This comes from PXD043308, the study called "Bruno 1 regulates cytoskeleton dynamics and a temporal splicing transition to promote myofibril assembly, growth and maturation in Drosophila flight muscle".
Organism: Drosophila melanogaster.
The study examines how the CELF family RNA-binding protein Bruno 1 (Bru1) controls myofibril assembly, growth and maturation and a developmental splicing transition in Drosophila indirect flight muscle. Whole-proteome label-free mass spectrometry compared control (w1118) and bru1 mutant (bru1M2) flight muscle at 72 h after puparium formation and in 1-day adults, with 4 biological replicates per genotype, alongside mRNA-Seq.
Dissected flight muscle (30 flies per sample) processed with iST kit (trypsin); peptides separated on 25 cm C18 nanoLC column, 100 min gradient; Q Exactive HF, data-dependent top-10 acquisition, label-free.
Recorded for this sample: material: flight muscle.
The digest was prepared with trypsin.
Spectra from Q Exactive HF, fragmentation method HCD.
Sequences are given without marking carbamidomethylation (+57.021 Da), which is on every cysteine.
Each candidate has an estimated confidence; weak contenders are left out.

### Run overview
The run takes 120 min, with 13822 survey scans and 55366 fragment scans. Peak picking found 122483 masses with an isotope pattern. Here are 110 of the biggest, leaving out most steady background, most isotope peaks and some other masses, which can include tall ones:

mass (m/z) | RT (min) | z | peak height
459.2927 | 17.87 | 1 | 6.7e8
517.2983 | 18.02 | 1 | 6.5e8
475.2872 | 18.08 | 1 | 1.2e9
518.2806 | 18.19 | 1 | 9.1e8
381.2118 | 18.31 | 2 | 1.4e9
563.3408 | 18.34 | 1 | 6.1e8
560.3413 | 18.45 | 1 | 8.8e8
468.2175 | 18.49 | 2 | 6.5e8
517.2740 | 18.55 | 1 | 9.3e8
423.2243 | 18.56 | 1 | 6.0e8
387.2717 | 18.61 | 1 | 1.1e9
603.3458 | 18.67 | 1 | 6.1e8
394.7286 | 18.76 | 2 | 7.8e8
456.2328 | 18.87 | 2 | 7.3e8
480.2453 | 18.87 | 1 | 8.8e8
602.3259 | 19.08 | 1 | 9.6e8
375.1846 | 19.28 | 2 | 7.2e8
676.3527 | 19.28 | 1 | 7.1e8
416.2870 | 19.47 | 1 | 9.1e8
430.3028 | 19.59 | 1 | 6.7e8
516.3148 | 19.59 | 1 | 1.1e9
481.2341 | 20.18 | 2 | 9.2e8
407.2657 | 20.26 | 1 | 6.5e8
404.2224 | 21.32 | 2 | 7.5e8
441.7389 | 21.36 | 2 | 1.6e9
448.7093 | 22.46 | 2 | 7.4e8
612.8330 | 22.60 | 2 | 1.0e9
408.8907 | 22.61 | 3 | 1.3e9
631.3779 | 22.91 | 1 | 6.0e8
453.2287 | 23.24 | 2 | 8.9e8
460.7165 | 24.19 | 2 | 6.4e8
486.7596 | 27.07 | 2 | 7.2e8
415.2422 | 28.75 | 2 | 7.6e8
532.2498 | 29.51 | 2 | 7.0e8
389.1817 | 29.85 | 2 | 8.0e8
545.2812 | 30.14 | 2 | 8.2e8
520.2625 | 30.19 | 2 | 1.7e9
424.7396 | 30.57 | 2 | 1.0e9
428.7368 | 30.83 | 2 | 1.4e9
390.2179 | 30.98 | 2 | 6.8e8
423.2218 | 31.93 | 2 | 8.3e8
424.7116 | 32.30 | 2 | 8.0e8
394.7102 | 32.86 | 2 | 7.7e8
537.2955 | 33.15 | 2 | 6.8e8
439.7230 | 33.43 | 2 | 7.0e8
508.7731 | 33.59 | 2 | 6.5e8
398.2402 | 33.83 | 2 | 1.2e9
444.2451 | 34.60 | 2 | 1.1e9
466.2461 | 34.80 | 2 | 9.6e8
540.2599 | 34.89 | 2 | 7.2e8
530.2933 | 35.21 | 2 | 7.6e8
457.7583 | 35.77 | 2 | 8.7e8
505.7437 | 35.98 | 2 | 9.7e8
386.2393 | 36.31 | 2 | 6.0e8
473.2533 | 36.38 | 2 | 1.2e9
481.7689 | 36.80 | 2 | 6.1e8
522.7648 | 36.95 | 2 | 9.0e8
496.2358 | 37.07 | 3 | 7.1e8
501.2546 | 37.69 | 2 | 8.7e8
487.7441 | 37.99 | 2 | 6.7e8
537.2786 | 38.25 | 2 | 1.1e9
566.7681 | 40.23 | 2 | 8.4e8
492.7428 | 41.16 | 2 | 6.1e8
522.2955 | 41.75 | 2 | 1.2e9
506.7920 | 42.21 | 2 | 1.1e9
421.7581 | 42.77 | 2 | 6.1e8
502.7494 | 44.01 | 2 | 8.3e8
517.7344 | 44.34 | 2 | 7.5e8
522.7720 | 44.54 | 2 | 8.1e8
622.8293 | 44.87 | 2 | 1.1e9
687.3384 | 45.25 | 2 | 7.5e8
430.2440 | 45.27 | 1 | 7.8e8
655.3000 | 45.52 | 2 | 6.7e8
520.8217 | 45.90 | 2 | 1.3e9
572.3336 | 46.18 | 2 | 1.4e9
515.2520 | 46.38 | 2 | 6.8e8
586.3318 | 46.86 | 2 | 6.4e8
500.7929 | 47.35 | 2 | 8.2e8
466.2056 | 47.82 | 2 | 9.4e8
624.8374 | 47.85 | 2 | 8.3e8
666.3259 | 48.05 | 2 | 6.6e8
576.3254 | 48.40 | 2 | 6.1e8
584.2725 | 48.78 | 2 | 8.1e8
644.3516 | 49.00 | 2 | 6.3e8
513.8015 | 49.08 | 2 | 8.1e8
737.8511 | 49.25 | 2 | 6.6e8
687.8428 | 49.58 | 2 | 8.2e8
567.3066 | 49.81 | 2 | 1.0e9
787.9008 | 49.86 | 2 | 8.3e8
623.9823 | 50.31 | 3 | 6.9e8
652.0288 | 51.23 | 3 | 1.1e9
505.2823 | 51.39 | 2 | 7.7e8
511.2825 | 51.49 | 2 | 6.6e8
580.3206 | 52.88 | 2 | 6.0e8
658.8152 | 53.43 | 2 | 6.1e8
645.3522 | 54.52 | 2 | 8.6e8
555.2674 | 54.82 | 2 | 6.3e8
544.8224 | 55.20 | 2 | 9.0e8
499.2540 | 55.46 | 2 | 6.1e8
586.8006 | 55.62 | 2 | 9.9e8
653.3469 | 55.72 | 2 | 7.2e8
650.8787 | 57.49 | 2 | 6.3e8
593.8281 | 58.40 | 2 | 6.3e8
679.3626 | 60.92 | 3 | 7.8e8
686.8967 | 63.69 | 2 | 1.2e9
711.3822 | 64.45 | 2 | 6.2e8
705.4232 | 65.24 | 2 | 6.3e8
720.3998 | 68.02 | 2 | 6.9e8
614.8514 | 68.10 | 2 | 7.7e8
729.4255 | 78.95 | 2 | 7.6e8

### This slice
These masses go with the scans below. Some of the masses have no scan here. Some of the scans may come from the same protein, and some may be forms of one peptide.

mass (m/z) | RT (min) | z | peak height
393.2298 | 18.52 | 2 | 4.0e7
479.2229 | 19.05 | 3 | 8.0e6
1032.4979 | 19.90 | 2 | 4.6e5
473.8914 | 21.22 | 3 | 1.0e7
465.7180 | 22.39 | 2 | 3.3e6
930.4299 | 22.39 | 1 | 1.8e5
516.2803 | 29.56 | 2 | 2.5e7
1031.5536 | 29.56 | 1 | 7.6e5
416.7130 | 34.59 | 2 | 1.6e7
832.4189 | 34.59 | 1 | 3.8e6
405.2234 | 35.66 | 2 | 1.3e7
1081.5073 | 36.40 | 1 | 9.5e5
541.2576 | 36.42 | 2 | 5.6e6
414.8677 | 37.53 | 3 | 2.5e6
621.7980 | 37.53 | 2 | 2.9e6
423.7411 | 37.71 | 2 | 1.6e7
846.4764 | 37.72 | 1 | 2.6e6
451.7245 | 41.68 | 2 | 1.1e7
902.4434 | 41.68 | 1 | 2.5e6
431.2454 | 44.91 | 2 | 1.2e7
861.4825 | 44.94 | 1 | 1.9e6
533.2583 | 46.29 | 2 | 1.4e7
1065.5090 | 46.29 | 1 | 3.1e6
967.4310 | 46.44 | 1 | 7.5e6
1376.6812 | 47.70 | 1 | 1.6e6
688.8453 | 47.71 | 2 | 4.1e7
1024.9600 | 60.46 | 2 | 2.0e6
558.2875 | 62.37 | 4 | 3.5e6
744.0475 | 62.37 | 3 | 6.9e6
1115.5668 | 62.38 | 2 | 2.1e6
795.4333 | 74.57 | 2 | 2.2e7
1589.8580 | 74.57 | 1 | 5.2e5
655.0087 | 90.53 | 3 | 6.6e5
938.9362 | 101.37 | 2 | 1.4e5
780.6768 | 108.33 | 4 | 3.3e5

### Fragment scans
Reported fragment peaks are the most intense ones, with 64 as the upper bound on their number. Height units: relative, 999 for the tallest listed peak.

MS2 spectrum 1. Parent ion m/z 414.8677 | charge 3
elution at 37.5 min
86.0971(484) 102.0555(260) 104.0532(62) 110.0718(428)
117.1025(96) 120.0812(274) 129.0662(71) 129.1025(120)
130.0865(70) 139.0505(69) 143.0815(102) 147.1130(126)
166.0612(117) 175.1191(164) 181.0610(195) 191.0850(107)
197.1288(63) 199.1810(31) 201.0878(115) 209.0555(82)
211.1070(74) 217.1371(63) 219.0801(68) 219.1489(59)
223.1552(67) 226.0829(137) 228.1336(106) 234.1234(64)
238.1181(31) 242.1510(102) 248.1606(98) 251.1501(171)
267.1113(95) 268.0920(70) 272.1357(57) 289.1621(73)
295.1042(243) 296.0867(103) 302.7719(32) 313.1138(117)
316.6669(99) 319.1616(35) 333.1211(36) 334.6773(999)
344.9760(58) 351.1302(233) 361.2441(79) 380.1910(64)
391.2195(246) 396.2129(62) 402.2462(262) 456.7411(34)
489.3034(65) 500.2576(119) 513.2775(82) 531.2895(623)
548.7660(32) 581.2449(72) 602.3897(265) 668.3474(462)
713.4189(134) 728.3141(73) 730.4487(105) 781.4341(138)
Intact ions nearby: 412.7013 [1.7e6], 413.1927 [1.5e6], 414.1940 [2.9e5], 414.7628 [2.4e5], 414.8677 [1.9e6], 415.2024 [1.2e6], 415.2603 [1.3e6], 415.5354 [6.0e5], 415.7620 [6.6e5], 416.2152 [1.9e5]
Peak labels: y1 +R = 175.12 | y2 +N = 289.16 | y3 +L = 402.25 | y4 +E = 531.29 | y5 +H = 668.35 | y5++ = 334.68 | y6 +I = 781.43 | y6++ = 391.22 | y7++ +M = 456.74 | y8++ +S = 500.26 | y2-NH3 = 272.14 | y4-H2O = 513.28 | y9-NH3++ = 548.77 | b2-H2O = 226.08 | b3-H2O = 313.11 | a1 = 102.06 | SM-CO internal = 191.09 | SM internal = 219.08 | IH-CO internal = 223.16 | LN internal = 228.13 | IH internal = 251.15 | HE internal = 267.11 | NSM internal = 333.12 | IHE internal = 380.19 | imm(L/I) = 86.10 | imm(M) = 104.05 | imm(H) = 110.07
ID: ENSMIHELNR (firm, 99%)

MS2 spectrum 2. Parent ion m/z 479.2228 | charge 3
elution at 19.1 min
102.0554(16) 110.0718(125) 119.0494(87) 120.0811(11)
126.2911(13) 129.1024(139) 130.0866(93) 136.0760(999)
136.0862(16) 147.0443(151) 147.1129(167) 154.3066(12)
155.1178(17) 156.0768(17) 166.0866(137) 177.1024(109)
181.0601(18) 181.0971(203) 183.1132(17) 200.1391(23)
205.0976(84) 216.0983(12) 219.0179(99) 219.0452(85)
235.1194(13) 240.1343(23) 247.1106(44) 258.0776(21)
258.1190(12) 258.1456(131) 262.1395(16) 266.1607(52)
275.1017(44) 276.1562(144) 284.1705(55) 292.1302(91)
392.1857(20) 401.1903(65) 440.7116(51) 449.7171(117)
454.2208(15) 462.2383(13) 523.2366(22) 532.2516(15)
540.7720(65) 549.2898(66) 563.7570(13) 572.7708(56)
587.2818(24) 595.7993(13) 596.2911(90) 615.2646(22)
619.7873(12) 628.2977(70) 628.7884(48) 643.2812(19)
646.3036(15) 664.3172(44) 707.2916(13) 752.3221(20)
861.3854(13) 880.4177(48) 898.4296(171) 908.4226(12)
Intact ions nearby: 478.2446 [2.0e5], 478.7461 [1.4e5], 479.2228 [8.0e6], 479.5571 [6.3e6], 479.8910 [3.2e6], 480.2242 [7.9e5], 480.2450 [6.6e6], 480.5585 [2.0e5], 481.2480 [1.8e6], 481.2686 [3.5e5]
Peak labels: y1 +K = 147.11 | y2 +H = 284.17 | y4 +HQ = 549.29 | y5 +D = 664.32 | y6++ +H = 401.19 | y7 +P = 898.43 | y7++ = 449.72 | y8++ +M[+15.9949] = 523.24 | y9++ +V = 572.77 | b2 +YQ = 292.13 | y1-H2O = 129.10 | y1-NH3 = 130.09 | y2-H2O = 266.16 | y5-H2O = 646.30 | y6-H2O++ = 392.19 | y7-H2O = 880.42 | y7-H2O++ = 440.71 | y9-CH4SO++ = 540.77 | b2-NH3 = 275.10 | PH internal = 235.12 | VM[+15.9949] internal = 247.11 | PHDHQ internal = 615.26 | PHDHQH internal = 752.32 | imm(H) = 110.07 | imm(Y) = 136.08
ID: YQVM[+15.9949]PHDHQHK (firm, 99%)

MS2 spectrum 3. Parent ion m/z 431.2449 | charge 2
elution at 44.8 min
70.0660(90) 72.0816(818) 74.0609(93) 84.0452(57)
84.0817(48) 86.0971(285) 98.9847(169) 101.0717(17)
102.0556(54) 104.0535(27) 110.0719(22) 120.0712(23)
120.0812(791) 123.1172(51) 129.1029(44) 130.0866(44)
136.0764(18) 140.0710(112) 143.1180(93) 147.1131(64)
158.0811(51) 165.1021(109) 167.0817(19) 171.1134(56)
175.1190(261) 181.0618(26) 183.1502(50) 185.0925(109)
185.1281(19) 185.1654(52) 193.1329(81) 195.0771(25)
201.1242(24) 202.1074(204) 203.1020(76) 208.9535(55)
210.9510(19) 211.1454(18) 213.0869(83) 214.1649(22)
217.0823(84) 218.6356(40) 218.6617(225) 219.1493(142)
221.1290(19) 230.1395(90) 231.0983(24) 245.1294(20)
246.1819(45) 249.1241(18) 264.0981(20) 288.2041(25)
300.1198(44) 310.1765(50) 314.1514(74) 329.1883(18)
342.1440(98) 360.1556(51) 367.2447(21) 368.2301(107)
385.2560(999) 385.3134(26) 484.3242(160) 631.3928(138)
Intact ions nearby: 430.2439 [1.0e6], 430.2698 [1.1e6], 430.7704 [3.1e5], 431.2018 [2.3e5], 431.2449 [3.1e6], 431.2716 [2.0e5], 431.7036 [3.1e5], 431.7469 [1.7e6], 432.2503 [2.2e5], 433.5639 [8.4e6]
Peak labels: y1 +R = 175.12 | y2 +L = 288.20 | y3 +P = 385.26 | y4 +V = 484.32 | y5 +F = 631.39 | b2 +ET = 231.10 | y3-H2O = 367.24 | y3-NH3 = 368.23 | b2-H2O = 213.09 | b3-H2O = 360.16 | a1 = 102.06 | a2 = 203.10 | PL-CO internal = 183.15 | PL internal = 211.15 | TF-CO internal = 221.13 | TF internal = 249.12 | imm(P) = 70.07 | imm(V) = 72.08 | imm(T) = 74.06 | imm(E-H2O) = 84.05 | imm(L/I) = 86.10 | imm(F) = 120.08
ID: ETFVPLR (firm, 99%)

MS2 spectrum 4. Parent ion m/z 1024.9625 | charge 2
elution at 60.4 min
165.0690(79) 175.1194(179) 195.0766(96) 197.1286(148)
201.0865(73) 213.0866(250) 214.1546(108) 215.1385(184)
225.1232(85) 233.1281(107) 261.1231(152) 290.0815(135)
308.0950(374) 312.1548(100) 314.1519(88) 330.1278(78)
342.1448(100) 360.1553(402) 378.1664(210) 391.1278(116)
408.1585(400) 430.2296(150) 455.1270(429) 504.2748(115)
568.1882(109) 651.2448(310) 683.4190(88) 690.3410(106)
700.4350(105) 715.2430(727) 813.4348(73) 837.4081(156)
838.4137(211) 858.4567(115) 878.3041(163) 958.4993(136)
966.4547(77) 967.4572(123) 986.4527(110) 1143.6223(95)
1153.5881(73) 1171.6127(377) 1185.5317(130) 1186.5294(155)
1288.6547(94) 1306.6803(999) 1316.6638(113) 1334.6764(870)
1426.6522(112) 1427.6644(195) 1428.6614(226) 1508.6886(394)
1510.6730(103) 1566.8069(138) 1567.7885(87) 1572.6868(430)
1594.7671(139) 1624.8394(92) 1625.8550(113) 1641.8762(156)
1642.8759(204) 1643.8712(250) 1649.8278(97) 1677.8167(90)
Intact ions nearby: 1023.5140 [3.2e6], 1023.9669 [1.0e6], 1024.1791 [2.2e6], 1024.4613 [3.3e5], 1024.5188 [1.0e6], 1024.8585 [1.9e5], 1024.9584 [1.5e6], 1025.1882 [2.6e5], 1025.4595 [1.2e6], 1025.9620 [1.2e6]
Peak labels: y2 +CE = 308.10 | y3 +M[+15.9949] = 455.13 | y5 +PY = 715.24 | y6 +Y = 878.30 | y12 = 1572.69 | b3 +ETF = 378.17 | b8 = 958.50 | b10 +VN = 1171.61 | b11 +Y = 1334.68 | y2-H2O = 290.08 | y3-CH4SO = 391.13 | y5-CH4SO = 651.24 | y12-CH4SO = 1508.69 | b2-H2O = 213.09 | b3-H2O = 360.16 | b11-H2O = 1316.66 | a10 = 1143.62 | a11 = 1306.68 | PYM[+15.9949] internal = 408.16 | PYM[+15.9949]C internal = 568.19
ID: ETFVPLRDVNYPYM[+15.9949]CE (good, 90%)

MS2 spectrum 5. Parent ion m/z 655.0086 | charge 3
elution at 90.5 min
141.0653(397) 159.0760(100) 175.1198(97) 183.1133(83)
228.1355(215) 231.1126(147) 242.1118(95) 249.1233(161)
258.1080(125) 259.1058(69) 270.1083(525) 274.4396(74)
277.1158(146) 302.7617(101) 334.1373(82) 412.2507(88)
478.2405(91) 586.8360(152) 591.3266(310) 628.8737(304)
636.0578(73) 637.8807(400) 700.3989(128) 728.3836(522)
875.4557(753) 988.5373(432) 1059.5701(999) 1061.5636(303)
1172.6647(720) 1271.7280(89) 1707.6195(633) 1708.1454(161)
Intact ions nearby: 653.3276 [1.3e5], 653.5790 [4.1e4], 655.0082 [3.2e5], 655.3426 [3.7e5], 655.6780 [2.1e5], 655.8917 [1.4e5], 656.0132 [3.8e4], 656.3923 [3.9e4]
Peak labels: y1 +R = 175.12 | y4 +MAT = 478.24 | y5 +L = 591.33 | y6 +H = 728.38 | y7 +F = 875.46 | y8 +L = 988.54 | y9 +A = 1059.57 | y10 +I = 1172.66 | y10++ = 586.84 | y11 +V = 1271.73 | y13++ +GA = 700.40 | b2 +GT = 159.08 | y4-NH3++ = 231.11 | b2-H2O = 141.07 | b3-H2O = 270.11 | GAV internal = 228.14 | EF-CO internal = 249.12 | EGA internal = 258.11 | EF-H2O internal = 259.11 | EF internal = 277.12 | FEG internal = 334.14
ID: GTEFEGAVIALFHLMATR (firm, 99%)

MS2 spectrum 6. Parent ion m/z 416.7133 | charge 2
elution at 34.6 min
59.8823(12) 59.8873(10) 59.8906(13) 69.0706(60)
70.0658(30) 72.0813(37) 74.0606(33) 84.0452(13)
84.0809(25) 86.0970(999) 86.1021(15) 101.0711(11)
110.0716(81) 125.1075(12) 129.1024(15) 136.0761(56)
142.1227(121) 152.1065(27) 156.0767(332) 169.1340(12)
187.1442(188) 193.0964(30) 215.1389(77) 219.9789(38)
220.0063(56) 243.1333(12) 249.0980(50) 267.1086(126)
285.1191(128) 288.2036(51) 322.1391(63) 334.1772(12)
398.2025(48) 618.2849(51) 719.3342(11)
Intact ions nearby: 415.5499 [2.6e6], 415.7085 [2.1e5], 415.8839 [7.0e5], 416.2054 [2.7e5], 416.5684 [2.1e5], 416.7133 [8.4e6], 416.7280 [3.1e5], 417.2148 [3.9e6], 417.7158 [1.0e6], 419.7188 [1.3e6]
Peak labels: y1 +H = 156.08 | y2 +E = 285.12 | y3 +I = 398.20 | y5 +GY = 618.28 | y6 +T = 719.33 | b2 +IT = 215.14 | y2-H2O = 267.11 | a2 = 187.14 | IE internal = 243.13 | TGY internal = 322.14 | GYI internal = 334.18 | imm(T) = 74.06 | imm(E-H2O) = 84.05 | imm(L/I) = 86.10 | imm(H) = 110.07 | imm(Y) = 136.08
ID: ITGYIEH (firm, 98%)

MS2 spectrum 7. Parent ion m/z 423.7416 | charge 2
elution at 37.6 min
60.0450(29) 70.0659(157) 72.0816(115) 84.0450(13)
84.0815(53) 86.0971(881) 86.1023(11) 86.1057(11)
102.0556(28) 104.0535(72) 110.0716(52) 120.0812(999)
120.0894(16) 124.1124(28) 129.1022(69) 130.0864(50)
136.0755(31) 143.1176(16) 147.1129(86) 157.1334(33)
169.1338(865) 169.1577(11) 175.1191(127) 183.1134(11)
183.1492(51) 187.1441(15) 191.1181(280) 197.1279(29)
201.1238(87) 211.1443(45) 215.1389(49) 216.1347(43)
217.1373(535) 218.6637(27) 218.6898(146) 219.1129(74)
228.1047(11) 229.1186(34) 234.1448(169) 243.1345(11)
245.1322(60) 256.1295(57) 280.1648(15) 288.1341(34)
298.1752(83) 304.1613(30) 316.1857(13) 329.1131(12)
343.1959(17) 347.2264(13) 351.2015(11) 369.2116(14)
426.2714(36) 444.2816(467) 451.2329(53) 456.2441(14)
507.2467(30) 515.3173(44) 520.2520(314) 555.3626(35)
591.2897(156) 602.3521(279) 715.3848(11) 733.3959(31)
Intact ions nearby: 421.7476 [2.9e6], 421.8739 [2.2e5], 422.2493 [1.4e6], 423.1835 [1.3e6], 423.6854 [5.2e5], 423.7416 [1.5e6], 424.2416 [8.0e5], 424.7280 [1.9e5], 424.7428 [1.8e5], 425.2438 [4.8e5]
Peak labels: y1 +K = 147.11 | y2 +S = 234.14 | y3 +L = 347.23 | y4 +P = 444.28 | y5 +A = 515.32 | y6 +S = 602.35 | y7 +M = 733.40 | b2 +LM = 245.13 | y1-H2O = 129.10 | y1-NH3 = 130.09 | y2-H2O = 216.13 | y4-H2O = 426.27 | y7-H2O = 715.38 | a2 = 217.14 | LS-H2O internal = 183.11 | PL-CO internal = 183.15 | LS internal = 201.12 | PL internal = 211.14 | SAP internal = 256.13 | PLS-H2O internal = 280.16 | PLS internal = 298.18 | SAPL internal = 369.21 | imm(S) = 60.05 | imm(P) = 70.07 | imm(K-NH3) = 84.08 | imm(L/I) = 86.10 | imm(M) = 104.05
ID: LMSAPLSK (firm, 99%)

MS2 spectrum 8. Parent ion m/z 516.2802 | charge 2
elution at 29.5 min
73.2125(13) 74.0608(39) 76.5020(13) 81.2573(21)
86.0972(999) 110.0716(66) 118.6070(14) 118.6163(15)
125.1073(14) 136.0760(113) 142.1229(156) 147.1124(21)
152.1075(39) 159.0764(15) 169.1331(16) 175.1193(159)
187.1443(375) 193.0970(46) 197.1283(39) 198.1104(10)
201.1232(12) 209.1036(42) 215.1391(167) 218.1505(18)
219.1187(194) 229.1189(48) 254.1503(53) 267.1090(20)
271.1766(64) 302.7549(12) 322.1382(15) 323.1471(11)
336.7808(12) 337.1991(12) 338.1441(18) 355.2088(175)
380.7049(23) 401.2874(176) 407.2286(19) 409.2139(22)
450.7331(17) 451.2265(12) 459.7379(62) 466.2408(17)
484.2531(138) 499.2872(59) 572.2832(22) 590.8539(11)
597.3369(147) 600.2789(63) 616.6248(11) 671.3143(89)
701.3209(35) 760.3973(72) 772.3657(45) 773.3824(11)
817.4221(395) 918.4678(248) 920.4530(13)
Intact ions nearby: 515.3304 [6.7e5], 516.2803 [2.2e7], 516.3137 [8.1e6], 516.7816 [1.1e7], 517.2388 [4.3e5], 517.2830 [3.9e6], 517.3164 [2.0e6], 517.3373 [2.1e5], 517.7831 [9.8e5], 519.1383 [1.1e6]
Against scan 6, the neutral mass is about 199.13 Da heavier. The peaks in common include scan 6's b2. Shifted by that mass: that scan's y1 to 355.21 (y3 here), y2 to 484.25 (y4 here), y3 to 597.34 (y5 here), y5 to 817.42 (y7 here), y6 to 918.47 (y8 here).
Peak labels: y1 +K = 147.11 | y2 +A = 218.15 | y3 +H = 355.21 | y4 +E = 484.25 | y5 +I = 597.34 | y6 +Y = 760.40 | y6++ = 380.70 | y7 +G = 817.42 | y7++ = 409.21 | y8 +T = 918.47 | y8++ = 459.74 | b2 +IT = 215.14 | y2-NH3 = 201.12 | y3-H2O = 337.20 | y4-H2O = 466.24 | y8-H2O++ = 450.73 | y8-NH3++ = 451.23 | b2-H2O = 197.13 | b3-H2O = 254.15 | a2 = 187.14 | TG internal = 159.08 | HA internal = 209.10 | EH internal = 267.11 | TGY internal = 322.14 | EHA internal = 338.14 | imm(T) = 74.06 | imm(L/I) = 86.10 | imm(H) = 110.07 | imm(Y) = 136.08
ID: ITGYIEHAK (firm, 99%)

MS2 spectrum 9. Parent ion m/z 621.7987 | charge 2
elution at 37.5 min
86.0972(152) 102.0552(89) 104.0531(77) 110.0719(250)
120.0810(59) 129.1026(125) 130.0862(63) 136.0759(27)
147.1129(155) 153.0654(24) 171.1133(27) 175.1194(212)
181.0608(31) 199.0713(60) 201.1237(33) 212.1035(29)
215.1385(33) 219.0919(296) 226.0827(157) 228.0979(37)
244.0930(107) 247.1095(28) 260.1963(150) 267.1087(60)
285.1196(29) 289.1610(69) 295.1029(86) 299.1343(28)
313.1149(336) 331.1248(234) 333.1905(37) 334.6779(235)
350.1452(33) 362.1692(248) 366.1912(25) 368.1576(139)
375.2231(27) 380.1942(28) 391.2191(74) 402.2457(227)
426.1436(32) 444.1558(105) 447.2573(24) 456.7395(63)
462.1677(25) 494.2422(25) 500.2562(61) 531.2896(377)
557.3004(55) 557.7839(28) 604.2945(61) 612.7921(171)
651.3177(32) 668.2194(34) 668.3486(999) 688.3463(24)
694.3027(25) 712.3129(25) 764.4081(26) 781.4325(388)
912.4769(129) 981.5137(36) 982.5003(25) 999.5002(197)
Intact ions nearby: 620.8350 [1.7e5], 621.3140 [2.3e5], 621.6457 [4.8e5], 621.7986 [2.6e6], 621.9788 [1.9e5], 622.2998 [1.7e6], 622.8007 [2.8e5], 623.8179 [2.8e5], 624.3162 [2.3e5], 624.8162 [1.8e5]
Same neutral mass as scan 1, at another charge and at about the same time. The peaks in common include that scan's y3, y4, y5, y5++, y6, y6++, y7++ and y8++.
Peak labels: y1 +R = 175.12 | y2 +N = 289.16 | y3 +L = 402.25 | y4 +E = 531.29 | y5 +H = 668.35 | y5++ = 334.68 | y6 +I = 781.43 | y6++ = 391.22 | y7 +M = 912.48 | y7++ = 456.74 | y8 +S = 999.50 | y8++ = 500.26 | b2 +EN = 244.09 | b3 +S = 331.12 | b4 +M = 462.17 | b6 +IH = 712.31 | y5-NH3 = 651.32 | y6-NH3 = 764.41 | b2-H2O = 226.08 | b3-H2O = 313.11 | b4-H2O = 444.16 | b6-H2O = 694.30 | a1 = 102.06 | prec-H2O++ = 612.79 | HE internal = 267.11 | IHE internal = 380.19 | imm(L/I) = 86.10 | imm(M) = 104.05 | imm(H) = 110.07
ID: ENSMIHELNR (firm, 99%)

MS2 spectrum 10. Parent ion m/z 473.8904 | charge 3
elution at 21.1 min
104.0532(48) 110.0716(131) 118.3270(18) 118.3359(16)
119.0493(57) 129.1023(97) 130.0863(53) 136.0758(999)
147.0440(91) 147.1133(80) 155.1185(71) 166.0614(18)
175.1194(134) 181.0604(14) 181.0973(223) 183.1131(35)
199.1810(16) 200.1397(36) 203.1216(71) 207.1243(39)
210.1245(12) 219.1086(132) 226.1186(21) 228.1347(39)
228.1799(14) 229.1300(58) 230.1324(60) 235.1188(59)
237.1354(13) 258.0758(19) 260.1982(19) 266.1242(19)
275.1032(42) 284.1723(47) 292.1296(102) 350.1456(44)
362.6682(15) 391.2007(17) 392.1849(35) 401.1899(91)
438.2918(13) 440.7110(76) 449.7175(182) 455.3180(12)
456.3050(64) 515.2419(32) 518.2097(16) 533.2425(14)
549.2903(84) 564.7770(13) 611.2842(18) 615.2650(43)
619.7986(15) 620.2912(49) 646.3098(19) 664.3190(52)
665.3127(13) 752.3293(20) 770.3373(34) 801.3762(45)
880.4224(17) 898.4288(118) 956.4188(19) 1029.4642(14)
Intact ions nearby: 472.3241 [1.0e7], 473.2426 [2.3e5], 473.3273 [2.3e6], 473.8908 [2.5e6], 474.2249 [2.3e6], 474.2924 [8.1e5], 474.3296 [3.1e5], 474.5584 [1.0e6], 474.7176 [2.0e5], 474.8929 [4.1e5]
Relative to scan 2, the neutral mass is about 16.00 Da lighter. Shared peaks include scan 2's b2, y1, y2, y4, y5, y6++, y7 and y7++. Shifted by that mass, divided by the ion's charge: that scan's y8++ to 515.24, y9++ to 564.78.
Peak labels: y1 +K = 147.11 | y2 +H = 284.17 | y4 +HQ = 549.29 | y5 +D = 664.32 | y6 +H = 801.38 | y6++ = 401.19 | y7 +P = 898.43 | y7++ = 449.72 | y8 +M = 1029.46 | y8++ = 515.24 | y9++ +V = 564.78 | b2 +YQ = 292.13 | b3 +V = 391.20 | y1-H2O = 129.10 | y1-NH3 = 130.09 | y5-H2O = 646.31 | y6-H2O++ = 392.18 | y7-H2O = 880.42 | y7-H2O++ = 440.71 | y10-H2O++ = 619.80 | y10-NH3++ = 620.29 | b2-NH3 = 275.10 | QV-CO internal = 200.14 | PH-CO internal = 207.12 | QV internal = 228.13 | PH internal = 235.12 | HQ internal = 266.12 | PHD internal = 350.15 | HDHQ internal = 518.21 | PHDHQ internal = 615.27 | PHDHQH internal = 752.33 | imm(M) = 104.05 | imm(H) = 110.07 | imm(Y) = 136.08
ID: YQVMPHDHQHK (firm, 99%)

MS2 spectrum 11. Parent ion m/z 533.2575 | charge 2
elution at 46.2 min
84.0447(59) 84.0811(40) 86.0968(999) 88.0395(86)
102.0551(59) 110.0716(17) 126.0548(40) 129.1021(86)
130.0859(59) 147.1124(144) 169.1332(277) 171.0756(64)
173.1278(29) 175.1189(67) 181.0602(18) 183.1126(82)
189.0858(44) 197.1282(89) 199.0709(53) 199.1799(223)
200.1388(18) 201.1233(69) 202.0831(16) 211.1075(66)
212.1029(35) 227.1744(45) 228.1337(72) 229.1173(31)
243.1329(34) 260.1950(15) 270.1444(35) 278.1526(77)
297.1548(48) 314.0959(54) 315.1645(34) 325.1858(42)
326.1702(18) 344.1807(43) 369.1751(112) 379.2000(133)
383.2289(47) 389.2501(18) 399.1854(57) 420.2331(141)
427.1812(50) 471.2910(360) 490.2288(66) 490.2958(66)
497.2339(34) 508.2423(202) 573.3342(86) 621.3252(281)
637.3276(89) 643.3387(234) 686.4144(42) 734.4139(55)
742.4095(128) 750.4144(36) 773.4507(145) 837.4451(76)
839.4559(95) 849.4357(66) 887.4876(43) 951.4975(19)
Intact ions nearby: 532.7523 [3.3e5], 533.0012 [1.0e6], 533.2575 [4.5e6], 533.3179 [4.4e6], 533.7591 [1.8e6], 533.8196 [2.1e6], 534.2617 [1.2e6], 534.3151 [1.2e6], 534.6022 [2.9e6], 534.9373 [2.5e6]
Peak labels: y1 +K = 147.11 | y2 +M = 278.15 | y3 +T = 379.20 | y4 +E = 508.24 | y5 +L = 621.33 | y6 +L = 734.41 | y7 +D = 849.44 | y1-H2O = 129.10 | y1-NH3 = 130.09 | y4-H2O = 490.23 | b2-H2O = 199.07 | b3-H2O = 314.10 | b4-H2O = 427.18 | a1 = 102.06 | a2 = 189.09 | LET-H2O internal = 326.17 | LET internal = 344.18 | imm(E-H2O) = 84.04 | imm(K-NH3) = 84.08 | imm(L/I) = 86.10 | imm(D) = 88.04
ID: ESDLLETMK (good, 90%)
Apparently also in the isolation window: LIPVGDPNLK, 2+, precursor 533.32. Ions: b2 = 227.17 | y2 = 260.20 | y4 = 471.29 | y6 = 643.34 | y7 = 742.41 | y8 = 839.46

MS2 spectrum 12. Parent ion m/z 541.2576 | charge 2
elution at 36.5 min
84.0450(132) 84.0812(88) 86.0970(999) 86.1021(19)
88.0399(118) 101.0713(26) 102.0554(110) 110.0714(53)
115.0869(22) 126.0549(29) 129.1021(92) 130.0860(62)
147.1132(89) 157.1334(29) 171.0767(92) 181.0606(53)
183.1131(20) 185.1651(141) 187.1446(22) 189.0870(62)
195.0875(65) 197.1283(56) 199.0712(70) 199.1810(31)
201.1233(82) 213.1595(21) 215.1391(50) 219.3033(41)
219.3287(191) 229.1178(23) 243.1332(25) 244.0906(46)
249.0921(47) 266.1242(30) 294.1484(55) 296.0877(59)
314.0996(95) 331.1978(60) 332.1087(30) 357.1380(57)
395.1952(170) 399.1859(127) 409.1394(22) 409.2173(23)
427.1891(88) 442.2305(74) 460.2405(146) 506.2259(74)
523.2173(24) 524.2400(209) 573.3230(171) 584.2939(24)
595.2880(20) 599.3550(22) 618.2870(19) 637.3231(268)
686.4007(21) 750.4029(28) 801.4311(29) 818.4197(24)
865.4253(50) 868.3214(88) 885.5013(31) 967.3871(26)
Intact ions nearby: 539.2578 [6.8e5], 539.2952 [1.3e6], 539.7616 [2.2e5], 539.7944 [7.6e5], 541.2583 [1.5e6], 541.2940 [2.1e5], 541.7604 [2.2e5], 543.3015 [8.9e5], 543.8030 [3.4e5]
Against scan 11, the neutral mass is about 16.00 Da heavier. The peaks in common include that scan's y1. Shifted by that mass: that scan's y2 to 294.15, y3 to 395.20, y4 to 524.24, y5 to 637.32, y6 to 750.40.
Peak labels: y1 +K = 147.11 | y2 +M[+15.9949] = 294.15 | y3 +T = 395.20 | y4 +E = 524.24 | y5 +L = 637.32 | y6 +L = 750.40 | y7 +D = 865.43 | b3 +ESD = 332.11 | y1-H2O = 129.10 | y1-NH3 = 130.09 | y3-CH4SO = 331.20 | y4-CH4SO = 460.24 | y4-H2O = 506.23 | y5-CH4SO = 573.32 | y7-CH4SO = 801.43 | b2-H2O = 199.07 | b3-H2O = 314.10 | b4-H2O = 427.19 | a1 = 102.06 | a2 = 189.09 | DL-CO internal = 201.12 | LE-CO internal = 215.14 | DL internal = 229.12 | LE internal = 243.13 | TM[+15.9949] internal = 249.09 | imm(E-H2O) = 84.05 | imm(K-NH3) = 84.08 | imm(L/I) = 86.10 | imm(D) = 88.04
ID: ESDLLETM[+15.9949]K (firm, 99%)

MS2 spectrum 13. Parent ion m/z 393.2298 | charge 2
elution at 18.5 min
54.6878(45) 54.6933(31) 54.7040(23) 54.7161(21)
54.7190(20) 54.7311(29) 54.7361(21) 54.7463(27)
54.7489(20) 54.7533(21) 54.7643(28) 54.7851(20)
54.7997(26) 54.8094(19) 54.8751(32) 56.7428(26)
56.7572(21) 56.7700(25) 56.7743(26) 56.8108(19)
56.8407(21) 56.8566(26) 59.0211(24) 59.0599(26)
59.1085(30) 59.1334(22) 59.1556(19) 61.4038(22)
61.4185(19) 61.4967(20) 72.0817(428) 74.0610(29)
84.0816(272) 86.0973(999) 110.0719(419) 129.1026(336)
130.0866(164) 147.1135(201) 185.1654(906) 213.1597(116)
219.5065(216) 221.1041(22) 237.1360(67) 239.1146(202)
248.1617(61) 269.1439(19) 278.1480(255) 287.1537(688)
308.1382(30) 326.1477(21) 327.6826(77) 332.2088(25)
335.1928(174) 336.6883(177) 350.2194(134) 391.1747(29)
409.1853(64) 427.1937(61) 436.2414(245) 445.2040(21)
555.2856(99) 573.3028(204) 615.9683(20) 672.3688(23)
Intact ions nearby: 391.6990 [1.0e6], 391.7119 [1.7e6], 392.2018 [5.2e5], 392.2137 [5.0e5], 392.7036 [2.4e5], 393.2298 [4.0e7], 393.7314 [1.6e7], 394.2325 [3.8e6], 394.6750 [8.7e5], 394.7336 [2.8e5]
Peak labels: y1 +K = 147.11 | y2 +T = 248.16 | y3 +S = 335.19 | y4 +T = 436.24 | y5 +H = 573.30 | y5++ = 287.15 | y6 +V = 672.37 | y6++ = 336.69 | b2 +LV = 213.16 | b3 +H = 350.22 | y1-H2O = 129.10 | y1-NH3 = 130.09 | y5-H2O = 555.29 | y5-H2O++ = 278.15 | y6-H2O++ = 327.68 | b3-H2O = 332.21 | a2 = 185.17 | HT-H2O internal = 221.10 | VH internal = 237.14 | HT internal = 239.11 | HTS-H2O internal = 308.14 | HTS internal = 326.15 | HTST internal = 427.19 | imm(V) = 72.08 | imm(T) = 74.06 | imm(K-NH3) = 84.08 | imm(L/I) = 86.10 | imm(H) = 110.07
ID: LVHTSTK (firm, 99%)

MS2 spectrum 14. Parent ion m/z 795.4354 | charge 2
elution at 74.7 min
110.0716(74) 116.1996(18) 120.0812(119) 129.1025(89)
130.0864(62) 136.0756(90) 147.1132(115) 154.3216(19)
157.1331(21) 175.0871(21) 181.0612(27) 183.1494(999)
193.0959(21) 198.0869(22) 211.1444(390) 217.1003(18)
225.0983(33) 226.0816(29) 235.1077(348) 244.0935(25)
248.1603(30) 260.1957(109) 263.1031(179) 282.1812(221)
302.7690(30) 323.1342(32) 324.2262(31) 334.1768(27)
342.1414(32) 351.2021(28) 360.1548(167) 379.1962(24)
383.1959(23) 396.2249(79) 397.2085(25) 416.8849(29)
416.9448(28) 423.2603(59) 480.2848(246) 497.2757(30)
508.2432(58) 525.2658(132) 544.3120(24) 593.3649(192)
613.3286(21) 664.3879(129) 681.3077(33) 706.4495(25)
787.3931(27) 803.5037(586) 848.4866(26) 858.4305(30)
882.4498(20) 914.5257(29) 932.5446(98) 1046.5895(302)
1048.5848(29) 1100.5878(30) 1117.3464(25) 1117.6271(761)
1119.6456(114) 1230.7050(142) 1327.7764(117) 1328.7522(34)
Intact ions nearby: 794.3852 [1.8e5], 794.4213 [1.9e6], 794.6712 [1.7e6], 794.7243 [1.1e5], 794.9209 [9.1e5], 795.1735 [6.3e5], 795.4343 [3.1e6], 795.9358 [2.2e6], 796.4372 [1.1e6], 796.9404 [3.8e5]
Peak labels: y1 +K = 147.11 | y2 +L = 260.20 | y3 +Y = 423.26 | y4 +G = 480.28 | y5 +L = 593.36 | y6 +I = 706.45 | y7 +P = 803.50 | y8 +E = 932.54 | y9 +N = 1046.59 | y10 +A = 1117.63 | y11 +I = 1230.71 | y12 +P = 1327.78 | y12++ = 664.39 | b2 +DF = 263.10 | b3 +P = 360.15 | y1-H2O = 129.10 | y1-NH3 = 130.09 | y8-H2O = 914.53 | y10-NH3 = 1100.59 | b3-H2O = 342.14 | a2 = 235.11 | PI-CO internal = 183.15 | PI internal = 211.14 | NE-H2O internal = 226.08 | NE internal = 244.09 | PIA internal = 282.18 | PIL internal = 324.23 | LGY internal = 334.18 | PIAN internal = 396.22 | PIANE internal = 525.27 | PILGY internal = 544.31 | imm(F) = 120.08 | imm(Y) = 136.08
ID: DFPIANEPILGYLK (firm, 99%)

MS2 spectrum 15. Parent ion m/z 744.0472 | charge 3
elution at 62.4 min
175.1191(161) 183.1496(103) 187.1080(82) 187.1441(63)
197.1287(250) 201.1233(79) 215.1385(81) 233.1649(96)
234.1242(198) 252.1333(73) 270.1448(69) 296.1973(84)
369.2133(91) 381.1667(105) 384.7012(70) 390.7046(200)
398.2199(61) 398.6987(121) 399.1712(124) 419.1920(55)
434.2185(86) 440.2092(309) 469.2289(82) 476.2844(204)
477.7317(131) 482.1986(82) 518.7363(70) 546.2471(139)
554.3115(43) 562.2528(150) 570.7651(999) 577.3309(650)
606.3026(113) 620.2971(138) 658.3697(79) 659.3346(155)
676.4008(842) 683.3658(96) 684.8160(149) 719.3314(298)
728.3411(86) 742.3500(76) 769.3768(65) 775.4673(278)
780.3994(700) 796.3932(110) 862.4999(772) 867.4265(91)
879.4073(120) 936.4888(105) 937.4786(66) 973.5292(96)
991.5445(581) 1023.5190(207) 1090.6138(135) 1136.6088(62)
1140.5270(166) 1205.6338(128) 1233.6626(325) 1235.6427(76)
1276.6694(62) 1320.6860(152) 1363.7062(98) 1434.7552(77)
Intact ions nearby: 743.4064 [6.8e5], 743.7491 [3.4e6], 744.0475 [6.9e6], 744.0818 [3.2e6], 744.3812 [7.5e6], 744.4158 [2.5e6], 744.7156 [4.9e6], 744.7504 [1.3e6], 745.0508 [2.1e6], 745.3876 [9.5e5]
Peak labels: y1 +R = 175.12 | y4 +STI = 476.28 | y5 +T = 577.33 | y6 +V = 676.40 | y7 +V = 775.47 | y8 +S = 862.50 | y9 +E = 991.54 | y10 +V = 1090.61 | y11 +D = 1205.63 | y12 +A = 1276.67 | y13 +S = 1363.71 | y14 +A = 1434.76 | b3 +NFH = 399.17 | b4 +F = 546.25 | b5 +I = 659.33 | b6 +H = 796.39 | b6++ = 398.70 | b7 +A = 867.43 | b7++ = 434.22 | b8++ +S = 477.73 | b10 +AD = 1140.53 | b10++ = 570.77 | b11++ +V = 620.30 | b12++ +E = 684.82 | b13++ +S = 728.34 | y9-H2O = 973.53 | b3-H2O = 381.17 | b10-NH3++ = 562.25 | b13-H2O++ = 719.33 | a2 = 234.12 | SV internal = 187.11 | VT internal = 201.12 | HFI internal = 398.22
ID: NFHFIHASADVESVVTSTIR (firm, 99%)
Apparently also in the isolation window: ITVPTAVNLSPISGVPEEHIR, 3+, precursor 743.75. Ions: b2 = 215.14 | y6 = 780.40 | y8 = 936.49 | y9 = 1023.52 | y10 = 1136.61 | y11 = 1233.66 | y12 = 1320.69

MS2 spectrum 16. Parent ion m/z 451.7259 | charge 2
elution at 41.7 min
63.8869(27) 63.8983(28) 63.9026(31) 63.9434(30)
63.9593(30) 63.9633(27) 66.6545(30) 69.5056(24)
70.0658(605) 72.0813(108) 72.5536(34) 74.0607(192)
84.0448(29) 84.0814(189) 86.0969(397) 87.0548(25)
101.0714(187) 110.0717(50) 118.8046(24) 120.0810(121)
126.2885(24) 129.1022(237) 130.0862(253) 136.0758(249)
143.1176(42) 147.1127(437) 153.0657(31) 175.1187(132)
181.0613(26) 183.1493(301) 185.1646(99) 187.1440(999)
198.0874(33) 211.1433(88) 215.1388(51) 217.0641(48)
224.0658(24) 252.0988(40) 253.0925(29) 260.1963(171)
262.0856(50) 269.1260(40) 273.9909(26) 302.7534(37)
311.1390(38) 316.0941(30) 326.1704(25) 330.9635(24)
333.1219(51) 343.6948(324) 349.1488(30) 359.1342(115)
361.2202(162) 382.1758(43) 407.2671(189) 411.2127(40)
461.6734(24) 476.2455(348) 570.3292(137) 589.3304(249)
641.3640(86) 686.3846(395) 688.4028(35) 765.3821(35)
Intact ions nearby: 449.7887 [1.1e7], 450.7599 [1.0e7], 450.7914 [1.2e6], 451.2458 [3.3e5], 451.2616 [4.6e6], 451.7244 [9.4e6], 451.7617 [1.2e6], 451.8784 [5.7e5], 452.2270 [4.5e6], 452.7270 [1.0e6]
Peak labels: y1 +K = 147.11 | y2 +L = 260.20 | y3 +F = 407.27 | y4 +Y = 570.33 | y5 +A = 641.36 | b2 +M[+15.9949]N = 262.09 | b3 +A = 333.12 | y1-H2O = 129.10 | y1-NH3 = 130.09 | b2-CH4SO = 198.09 | b3-CH4SO = 269.13 | b3-NH3 = 316.09 | NAY internal = 349.15 | AYF internal = 382.18 | imm(K-NH3) = 84.08 | imm(L/I) = 86.10 | imm(N) = 87.05 | imm(F) = 120.08 | imm(Y) = 136.08
ID: M[+15.9949]NAYFLK (firm, 99%)
Apparently also in the isolation window: TIPLDSVR, 2+, precursor 450.76. Ions: y1 = 175.12 | b2 = 215.14 | y3 = 361.22 | y4 = 476.25 | y5 = 589.33 | y6 = 686.38

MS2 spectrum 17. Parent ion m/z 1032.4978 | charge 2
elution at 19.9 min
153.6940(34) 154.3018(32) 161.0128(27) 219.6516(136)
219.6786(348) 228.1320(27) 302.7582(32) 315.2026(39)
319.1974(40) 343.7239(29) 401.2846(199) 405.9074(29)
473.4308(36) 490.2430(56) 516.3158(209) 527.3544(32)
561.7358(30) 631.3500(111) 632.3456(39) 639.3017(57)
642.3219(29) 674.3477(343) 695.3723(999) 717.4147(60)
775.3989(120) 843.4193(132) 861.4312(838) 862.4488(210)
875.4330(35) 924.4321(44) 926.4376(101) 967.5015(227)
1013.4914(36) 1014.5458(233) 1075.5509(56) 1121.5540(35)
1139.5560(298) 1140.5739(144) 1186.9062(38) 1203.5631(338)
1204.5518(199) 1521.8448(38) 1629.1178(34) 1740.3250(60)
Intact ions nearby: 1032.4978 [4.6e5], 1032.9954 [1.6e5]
Peak labels: none
ID: no confident match

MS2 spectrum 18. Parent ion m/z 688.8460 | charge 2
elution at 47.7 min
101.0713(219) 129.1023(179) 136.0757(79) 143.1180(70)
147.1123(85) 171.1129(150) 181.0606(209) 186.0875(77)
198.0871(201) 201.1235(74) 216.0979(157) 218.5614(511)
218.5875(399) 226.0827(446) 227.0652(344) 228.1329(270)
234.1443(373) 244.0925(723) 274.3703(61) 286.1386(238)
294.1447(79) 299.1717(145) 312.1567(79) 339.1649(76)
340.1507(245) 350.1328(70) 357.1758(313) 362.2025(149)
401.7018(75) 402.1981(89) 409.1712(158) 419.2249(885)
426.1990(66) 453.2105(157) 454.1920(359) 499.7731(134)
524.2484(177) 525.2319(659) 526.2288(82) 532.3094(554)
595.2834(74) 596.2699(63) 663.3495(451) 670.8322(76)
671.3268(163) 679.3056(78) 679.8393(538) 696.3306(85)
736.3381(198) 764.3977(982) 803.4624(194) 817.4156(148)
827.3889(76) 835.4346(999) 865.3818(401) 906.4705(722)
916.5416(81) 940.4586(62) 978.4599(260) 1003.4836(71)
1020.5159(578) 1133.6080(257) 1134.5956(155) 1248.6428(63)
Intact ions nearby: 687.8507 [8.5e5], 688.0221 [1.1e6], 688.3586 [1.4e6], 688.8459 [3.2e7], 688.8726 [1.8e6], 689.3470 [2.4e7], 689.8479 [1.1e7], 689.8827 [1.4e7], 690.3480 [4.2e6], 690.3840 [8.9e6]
Peak labels: y1 +K = 147.11 | y2 +S = 234.14 | y3 +Q = 362.20 | y4 +G = 419.22 | y5 +L = 532.31 | y6 +M = 663.35 | y7 +T = 764.40 | y8 +A = 835.43 | y9 +A = 906.47 | y10 +N = 1020.52 | y11 +L = 1133.61 | b2 +QD = 244.09 | b3 +L = 357.18 | y1-H2O = 129.10 | y4-NH3 = 402.20 | y8-H2O = 817.42 | y10-NH3 = 1003.48 | b2-H2O = 226.08 | b2-NH3 = 227.07 | b3-H2O = 339.16 | b3-NH3 = 340.15 | b4-H2O = 453.21 | b4-NH3 = 454.19 | b5-H2O = 524.25 | b5-NH3 = 525.23 | b6-H2O = 595.28 | b6-NH3 = 596.27 | b7-H2O = 696.33 | b9-H2O = 940.46 | a1 = 101.07 | a2 = 216.10 | prec-H2O++ = 679.84 | LG-CO internal = 143.12 | LG internal = 171.11 | NA internal = 186.09 | LN internal = 228.13 | LNA internal = 299.17
ID: QDLNAATMLGQSK (firm, 99%)

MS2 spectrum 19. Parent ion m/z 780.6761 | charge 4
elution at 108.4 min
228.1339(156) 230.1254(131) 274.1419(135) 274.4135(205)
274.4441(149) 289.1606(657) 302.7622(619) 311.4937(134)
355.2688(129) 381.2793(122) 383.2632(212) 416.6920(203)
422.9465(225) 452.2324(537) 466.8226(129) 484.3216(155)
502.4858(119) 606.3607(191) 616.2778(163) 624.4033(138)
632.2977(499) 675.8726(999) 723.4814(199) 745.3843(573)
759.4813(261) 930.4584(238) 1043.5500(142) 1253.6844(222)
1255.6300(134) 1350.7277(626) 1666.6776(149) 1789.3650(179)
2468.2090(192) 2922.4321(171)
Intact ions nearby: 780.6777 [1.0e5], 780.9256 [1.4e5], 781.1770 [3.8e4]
Peak labels: none
ID: no confident match

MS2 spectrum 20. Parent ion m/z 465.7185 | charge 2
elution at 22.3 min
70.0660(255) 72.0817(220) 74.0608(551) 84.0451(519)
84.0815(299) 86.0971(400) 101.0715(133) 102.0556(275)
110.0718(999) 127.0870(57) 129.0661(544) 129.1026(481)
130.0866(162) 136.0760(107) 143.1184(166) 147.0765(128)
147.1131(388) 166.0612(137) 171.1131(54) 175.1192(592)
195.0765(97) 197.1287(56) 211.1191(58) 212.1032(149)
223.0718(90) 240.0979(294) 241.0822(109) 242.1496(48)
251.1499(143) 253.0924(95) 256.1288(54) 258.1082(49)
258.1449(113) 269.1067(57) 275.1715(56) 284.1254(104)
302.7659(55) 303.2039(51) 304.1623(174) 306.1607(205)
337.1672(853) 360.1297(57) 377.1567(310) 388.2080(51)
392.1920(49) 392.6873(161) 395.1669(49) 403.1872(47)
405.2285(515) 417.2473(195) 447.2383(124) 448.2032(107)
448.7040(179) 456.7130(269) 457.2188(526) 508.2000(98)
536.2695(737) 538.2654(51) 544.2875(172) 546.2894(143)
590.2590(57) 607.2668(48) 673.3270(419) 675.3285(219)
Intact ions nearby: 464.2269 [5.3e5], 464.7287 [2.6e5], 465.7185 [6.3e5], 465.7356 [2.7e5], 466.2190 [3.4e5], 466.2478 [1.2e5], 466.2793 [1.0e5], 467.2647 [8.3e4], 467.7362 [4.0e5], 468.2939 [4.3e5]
Peak labels: y1 +R = 175.12 | y2 +M = 306.16 | y3 +V = 405.23 | y4 +M = 536.27 | y5 +H = 673.33 | y5++ = 337.17 | b2 +EQ = 258.11 | b3 +H = 395.17 | y6-NH3++ = 392.69 | b2-H2O = 240.10 | b2-NH3 = 241.08 | b3-H2O = 377.16 | b4-H2O = 508.20 | b5-H2O = 607.27 | a1 = 102.06 | prec-H2O++ = 456.71 | HM internal = 269.11 | imm(V) = 72.08 | imm(E-H2O) = 84.05 | imm(Q) = 101.07 | imm(H) = 110.07
ID: EQHMVMR (firm, 99%)

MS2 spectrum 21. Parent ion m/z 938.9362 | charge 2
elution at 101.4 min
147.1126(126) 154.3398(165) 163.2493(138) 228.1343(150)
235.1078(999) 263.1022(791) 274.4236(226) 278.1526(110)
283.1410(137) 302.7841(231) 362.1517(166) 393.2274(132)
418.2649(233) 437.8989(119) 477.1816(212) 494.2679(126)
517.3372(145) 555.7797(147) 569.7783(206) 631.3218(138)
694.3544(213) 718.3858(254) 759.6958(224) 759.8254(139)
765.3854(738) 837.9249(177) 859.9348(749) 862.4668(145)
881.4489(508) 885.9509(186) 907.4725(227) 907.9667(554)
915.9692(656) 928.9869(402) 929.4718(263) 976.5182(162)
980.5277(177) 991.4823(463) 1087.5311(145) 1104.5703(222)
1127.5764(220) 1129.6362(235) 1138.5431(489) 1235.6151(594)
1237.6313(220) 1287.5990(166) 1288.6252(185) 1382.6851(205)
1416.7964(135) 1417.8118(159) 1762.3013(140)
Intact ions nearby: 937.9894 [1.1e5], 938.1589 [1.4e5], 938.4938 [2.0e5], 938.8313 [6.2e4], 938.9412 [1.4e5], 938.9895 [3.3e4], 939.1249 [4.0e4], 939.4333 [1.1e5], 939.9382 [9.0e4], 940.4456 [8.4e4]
Peak labels: y1 +K = 147.11 | y2 +M = 278.15 | y7 = 862.47 | y8 +N = 976.52 | y9 +Q = 1104.57 | y10 +M = 1235.62 | y11 +F = 1382.69 | b2 +DF = 263.10 | y9-NH3 = 1087.53 | b4-H2O = 477.18 | a2 = 235.11
ID: DFMTFMQNTLQELMK (firm, 99%)

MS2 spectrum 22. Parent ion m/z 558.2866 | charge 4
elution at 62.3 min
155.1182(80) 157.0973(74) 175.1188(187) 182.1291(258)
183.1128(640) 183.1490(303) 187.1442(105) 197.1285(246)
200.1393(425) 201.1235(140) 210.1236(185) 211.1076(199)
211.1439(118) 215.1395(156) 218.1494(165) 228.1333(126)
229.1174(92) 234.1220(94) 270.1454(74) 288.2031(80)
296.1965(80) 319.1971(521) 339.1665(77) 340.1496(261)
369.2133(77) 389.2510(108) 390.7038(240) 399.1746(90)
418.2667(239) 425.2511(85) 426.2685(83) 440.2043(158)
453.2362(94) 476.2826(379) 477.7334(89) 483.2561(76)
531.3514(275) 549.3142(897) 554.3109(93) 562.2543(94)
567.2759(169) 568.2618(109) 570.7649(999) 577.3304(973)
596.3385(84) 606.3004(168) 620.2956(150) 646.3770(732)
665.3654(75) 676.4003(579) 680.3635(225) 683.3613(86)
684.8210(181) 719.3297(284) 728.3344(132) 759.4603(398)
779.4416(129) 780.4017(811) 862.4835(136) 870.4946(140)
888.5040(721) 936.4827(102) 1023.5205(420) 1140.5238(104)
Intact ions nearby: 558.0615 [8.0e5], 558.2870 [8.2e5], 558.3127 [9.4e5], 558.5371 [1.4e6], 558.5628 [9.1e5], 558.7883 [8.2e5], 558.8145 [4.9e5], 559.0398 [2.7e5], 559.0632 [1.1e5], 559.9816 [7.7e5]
The same neutral mass as scan 15, at another charge and at about the same time. Recurring here: that scan's b10++, b11++, b12++, b13++, y1, y4, y5 and y6.
Peak labels: y1 +R = 175.12 | y2 +I = 288.20 | y3 +T = 389.25 | y4 +S = 476.28 | y5 +T = 577.33 | y6 +V = 676.40 | b3 +NFH = 399.17 | b8++ = 477.73 | b10 +AD = 1140.52 | b10++ = 570.76 | b11++ +V = 620.30 | b12++ +E = 684.82 | b13++ +S = 728.33 | b10-NH3++ = 562.25 | b13-H2O++ = 719.33 | a2 = 234.12
ID: NFHFIHASADVESVVTSTIR (firm, 99%)

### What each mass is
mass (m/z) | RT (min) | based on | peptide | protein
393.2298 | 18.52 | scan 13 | LVHTSTK | P5CDh1
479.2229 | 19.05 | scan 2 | YQVM[+15.9949]PHDHQHK | P5CDh1
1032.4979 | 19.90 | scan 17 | not assigned | -
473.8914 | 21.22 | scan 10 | YQVMPHDHQHK | P5CDh1
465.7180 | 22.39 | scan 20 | EQHMVMR | Sec61alpha
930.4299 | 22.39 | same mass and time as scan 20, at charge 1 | EQHMVMR | Sec61alpha
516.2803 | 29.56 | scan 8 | ITGYIEHAK | P5CDh1
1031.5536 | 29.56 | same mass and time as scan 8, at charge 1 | ITGYIEHAK | P5CDh1
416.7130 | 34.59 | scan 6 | ITGYIEH | P5CDh1
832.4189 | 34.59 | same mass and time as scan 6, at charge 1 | ITGYIEH | P5CDh1
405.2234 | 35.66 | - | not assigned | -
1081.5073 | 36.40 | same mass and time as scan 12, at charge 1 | ESDLLETM[+15.9949]K | P5CDh1
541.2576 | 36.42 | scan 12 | ESDLLETM[+15.9949]K | P5CDh1
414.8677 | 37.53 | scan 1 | ENSMIHELNR | Sec61alpha
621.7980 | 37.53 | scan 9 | ENSMIHELNR | Sec61alpha
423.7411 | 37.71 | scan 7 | LMSAPLSK | RpL26
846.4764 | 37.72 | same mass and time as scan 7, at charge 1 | LMSAPLSK | RpL26
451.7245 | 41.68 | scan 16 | M[+15.9949]NAYFLK | P5CDh1
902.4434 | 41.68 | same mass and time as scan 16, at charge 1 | M[+15.9949]NAYFLK | P5CDh1
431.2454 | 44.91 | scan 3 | ETFVPLR | P5CDh1
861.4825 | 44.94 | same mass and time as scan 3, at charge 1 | ETFVPLR | P5CDh1
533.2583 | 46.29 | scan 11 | ESDLLETMK | P5CDh1
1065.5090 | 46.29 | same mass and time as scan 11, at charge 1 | ESDLLETMK | P5CDh1
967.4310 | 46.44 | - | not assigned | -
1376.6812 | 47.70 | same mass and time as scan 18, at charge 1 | QDLNAATMLGQSK | P5CDh1
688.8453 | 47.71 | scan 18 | QDLNAATMLGQSK | P5CDh1
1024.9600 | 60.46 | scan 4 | ETFVPLRDVNYPYM[+15.9949]CE | P5CDh1
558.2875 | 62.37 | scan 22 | NFHFIHASADVESVVTSTIR | P5CDh1
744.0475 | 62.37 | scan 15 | NFHFIHASADVESVVTSTIR | P5CDh1
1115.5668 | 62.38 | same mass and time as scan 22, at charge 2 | NFHFIHASADVESVVTSTIR | P5CDh1
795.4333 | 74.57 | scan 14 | DFPIANEPILGYLK | P5CDh1
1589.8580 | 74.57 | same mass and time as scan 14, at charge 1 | DFPIANEPILGYLK | P5CDh1
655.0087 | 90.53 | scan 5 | GTEFEGAVIALFHLMATR | Sec61alpha
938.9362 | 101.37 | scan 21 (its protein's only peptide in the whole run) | DFMTFMQNTLQELMK | RE14563p (Q6GKZ8) (rests on one peptide)
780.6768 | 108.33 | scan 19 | not assigned | -

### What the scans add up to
- Scans 1, 5, 9 and 20: 3 peptides of DSec61alpha (Sec61alpha, Q8STG9). These scans cover residues 206-223, 396-402 and 406-415 of its 476 residues.
- Scans 2, 3, 4, 6, 8, 10, 11, 12, 13, 14, 15, 16, 18 and 22: 11 peptides of Multifunctional fusion protein (P5CDh1, Q8T3P0). These scans cover residues 38-51, 89-99, 150-162, 181-187, 330-349, 410-418, 470-485 and 559-574 of its 574 residues.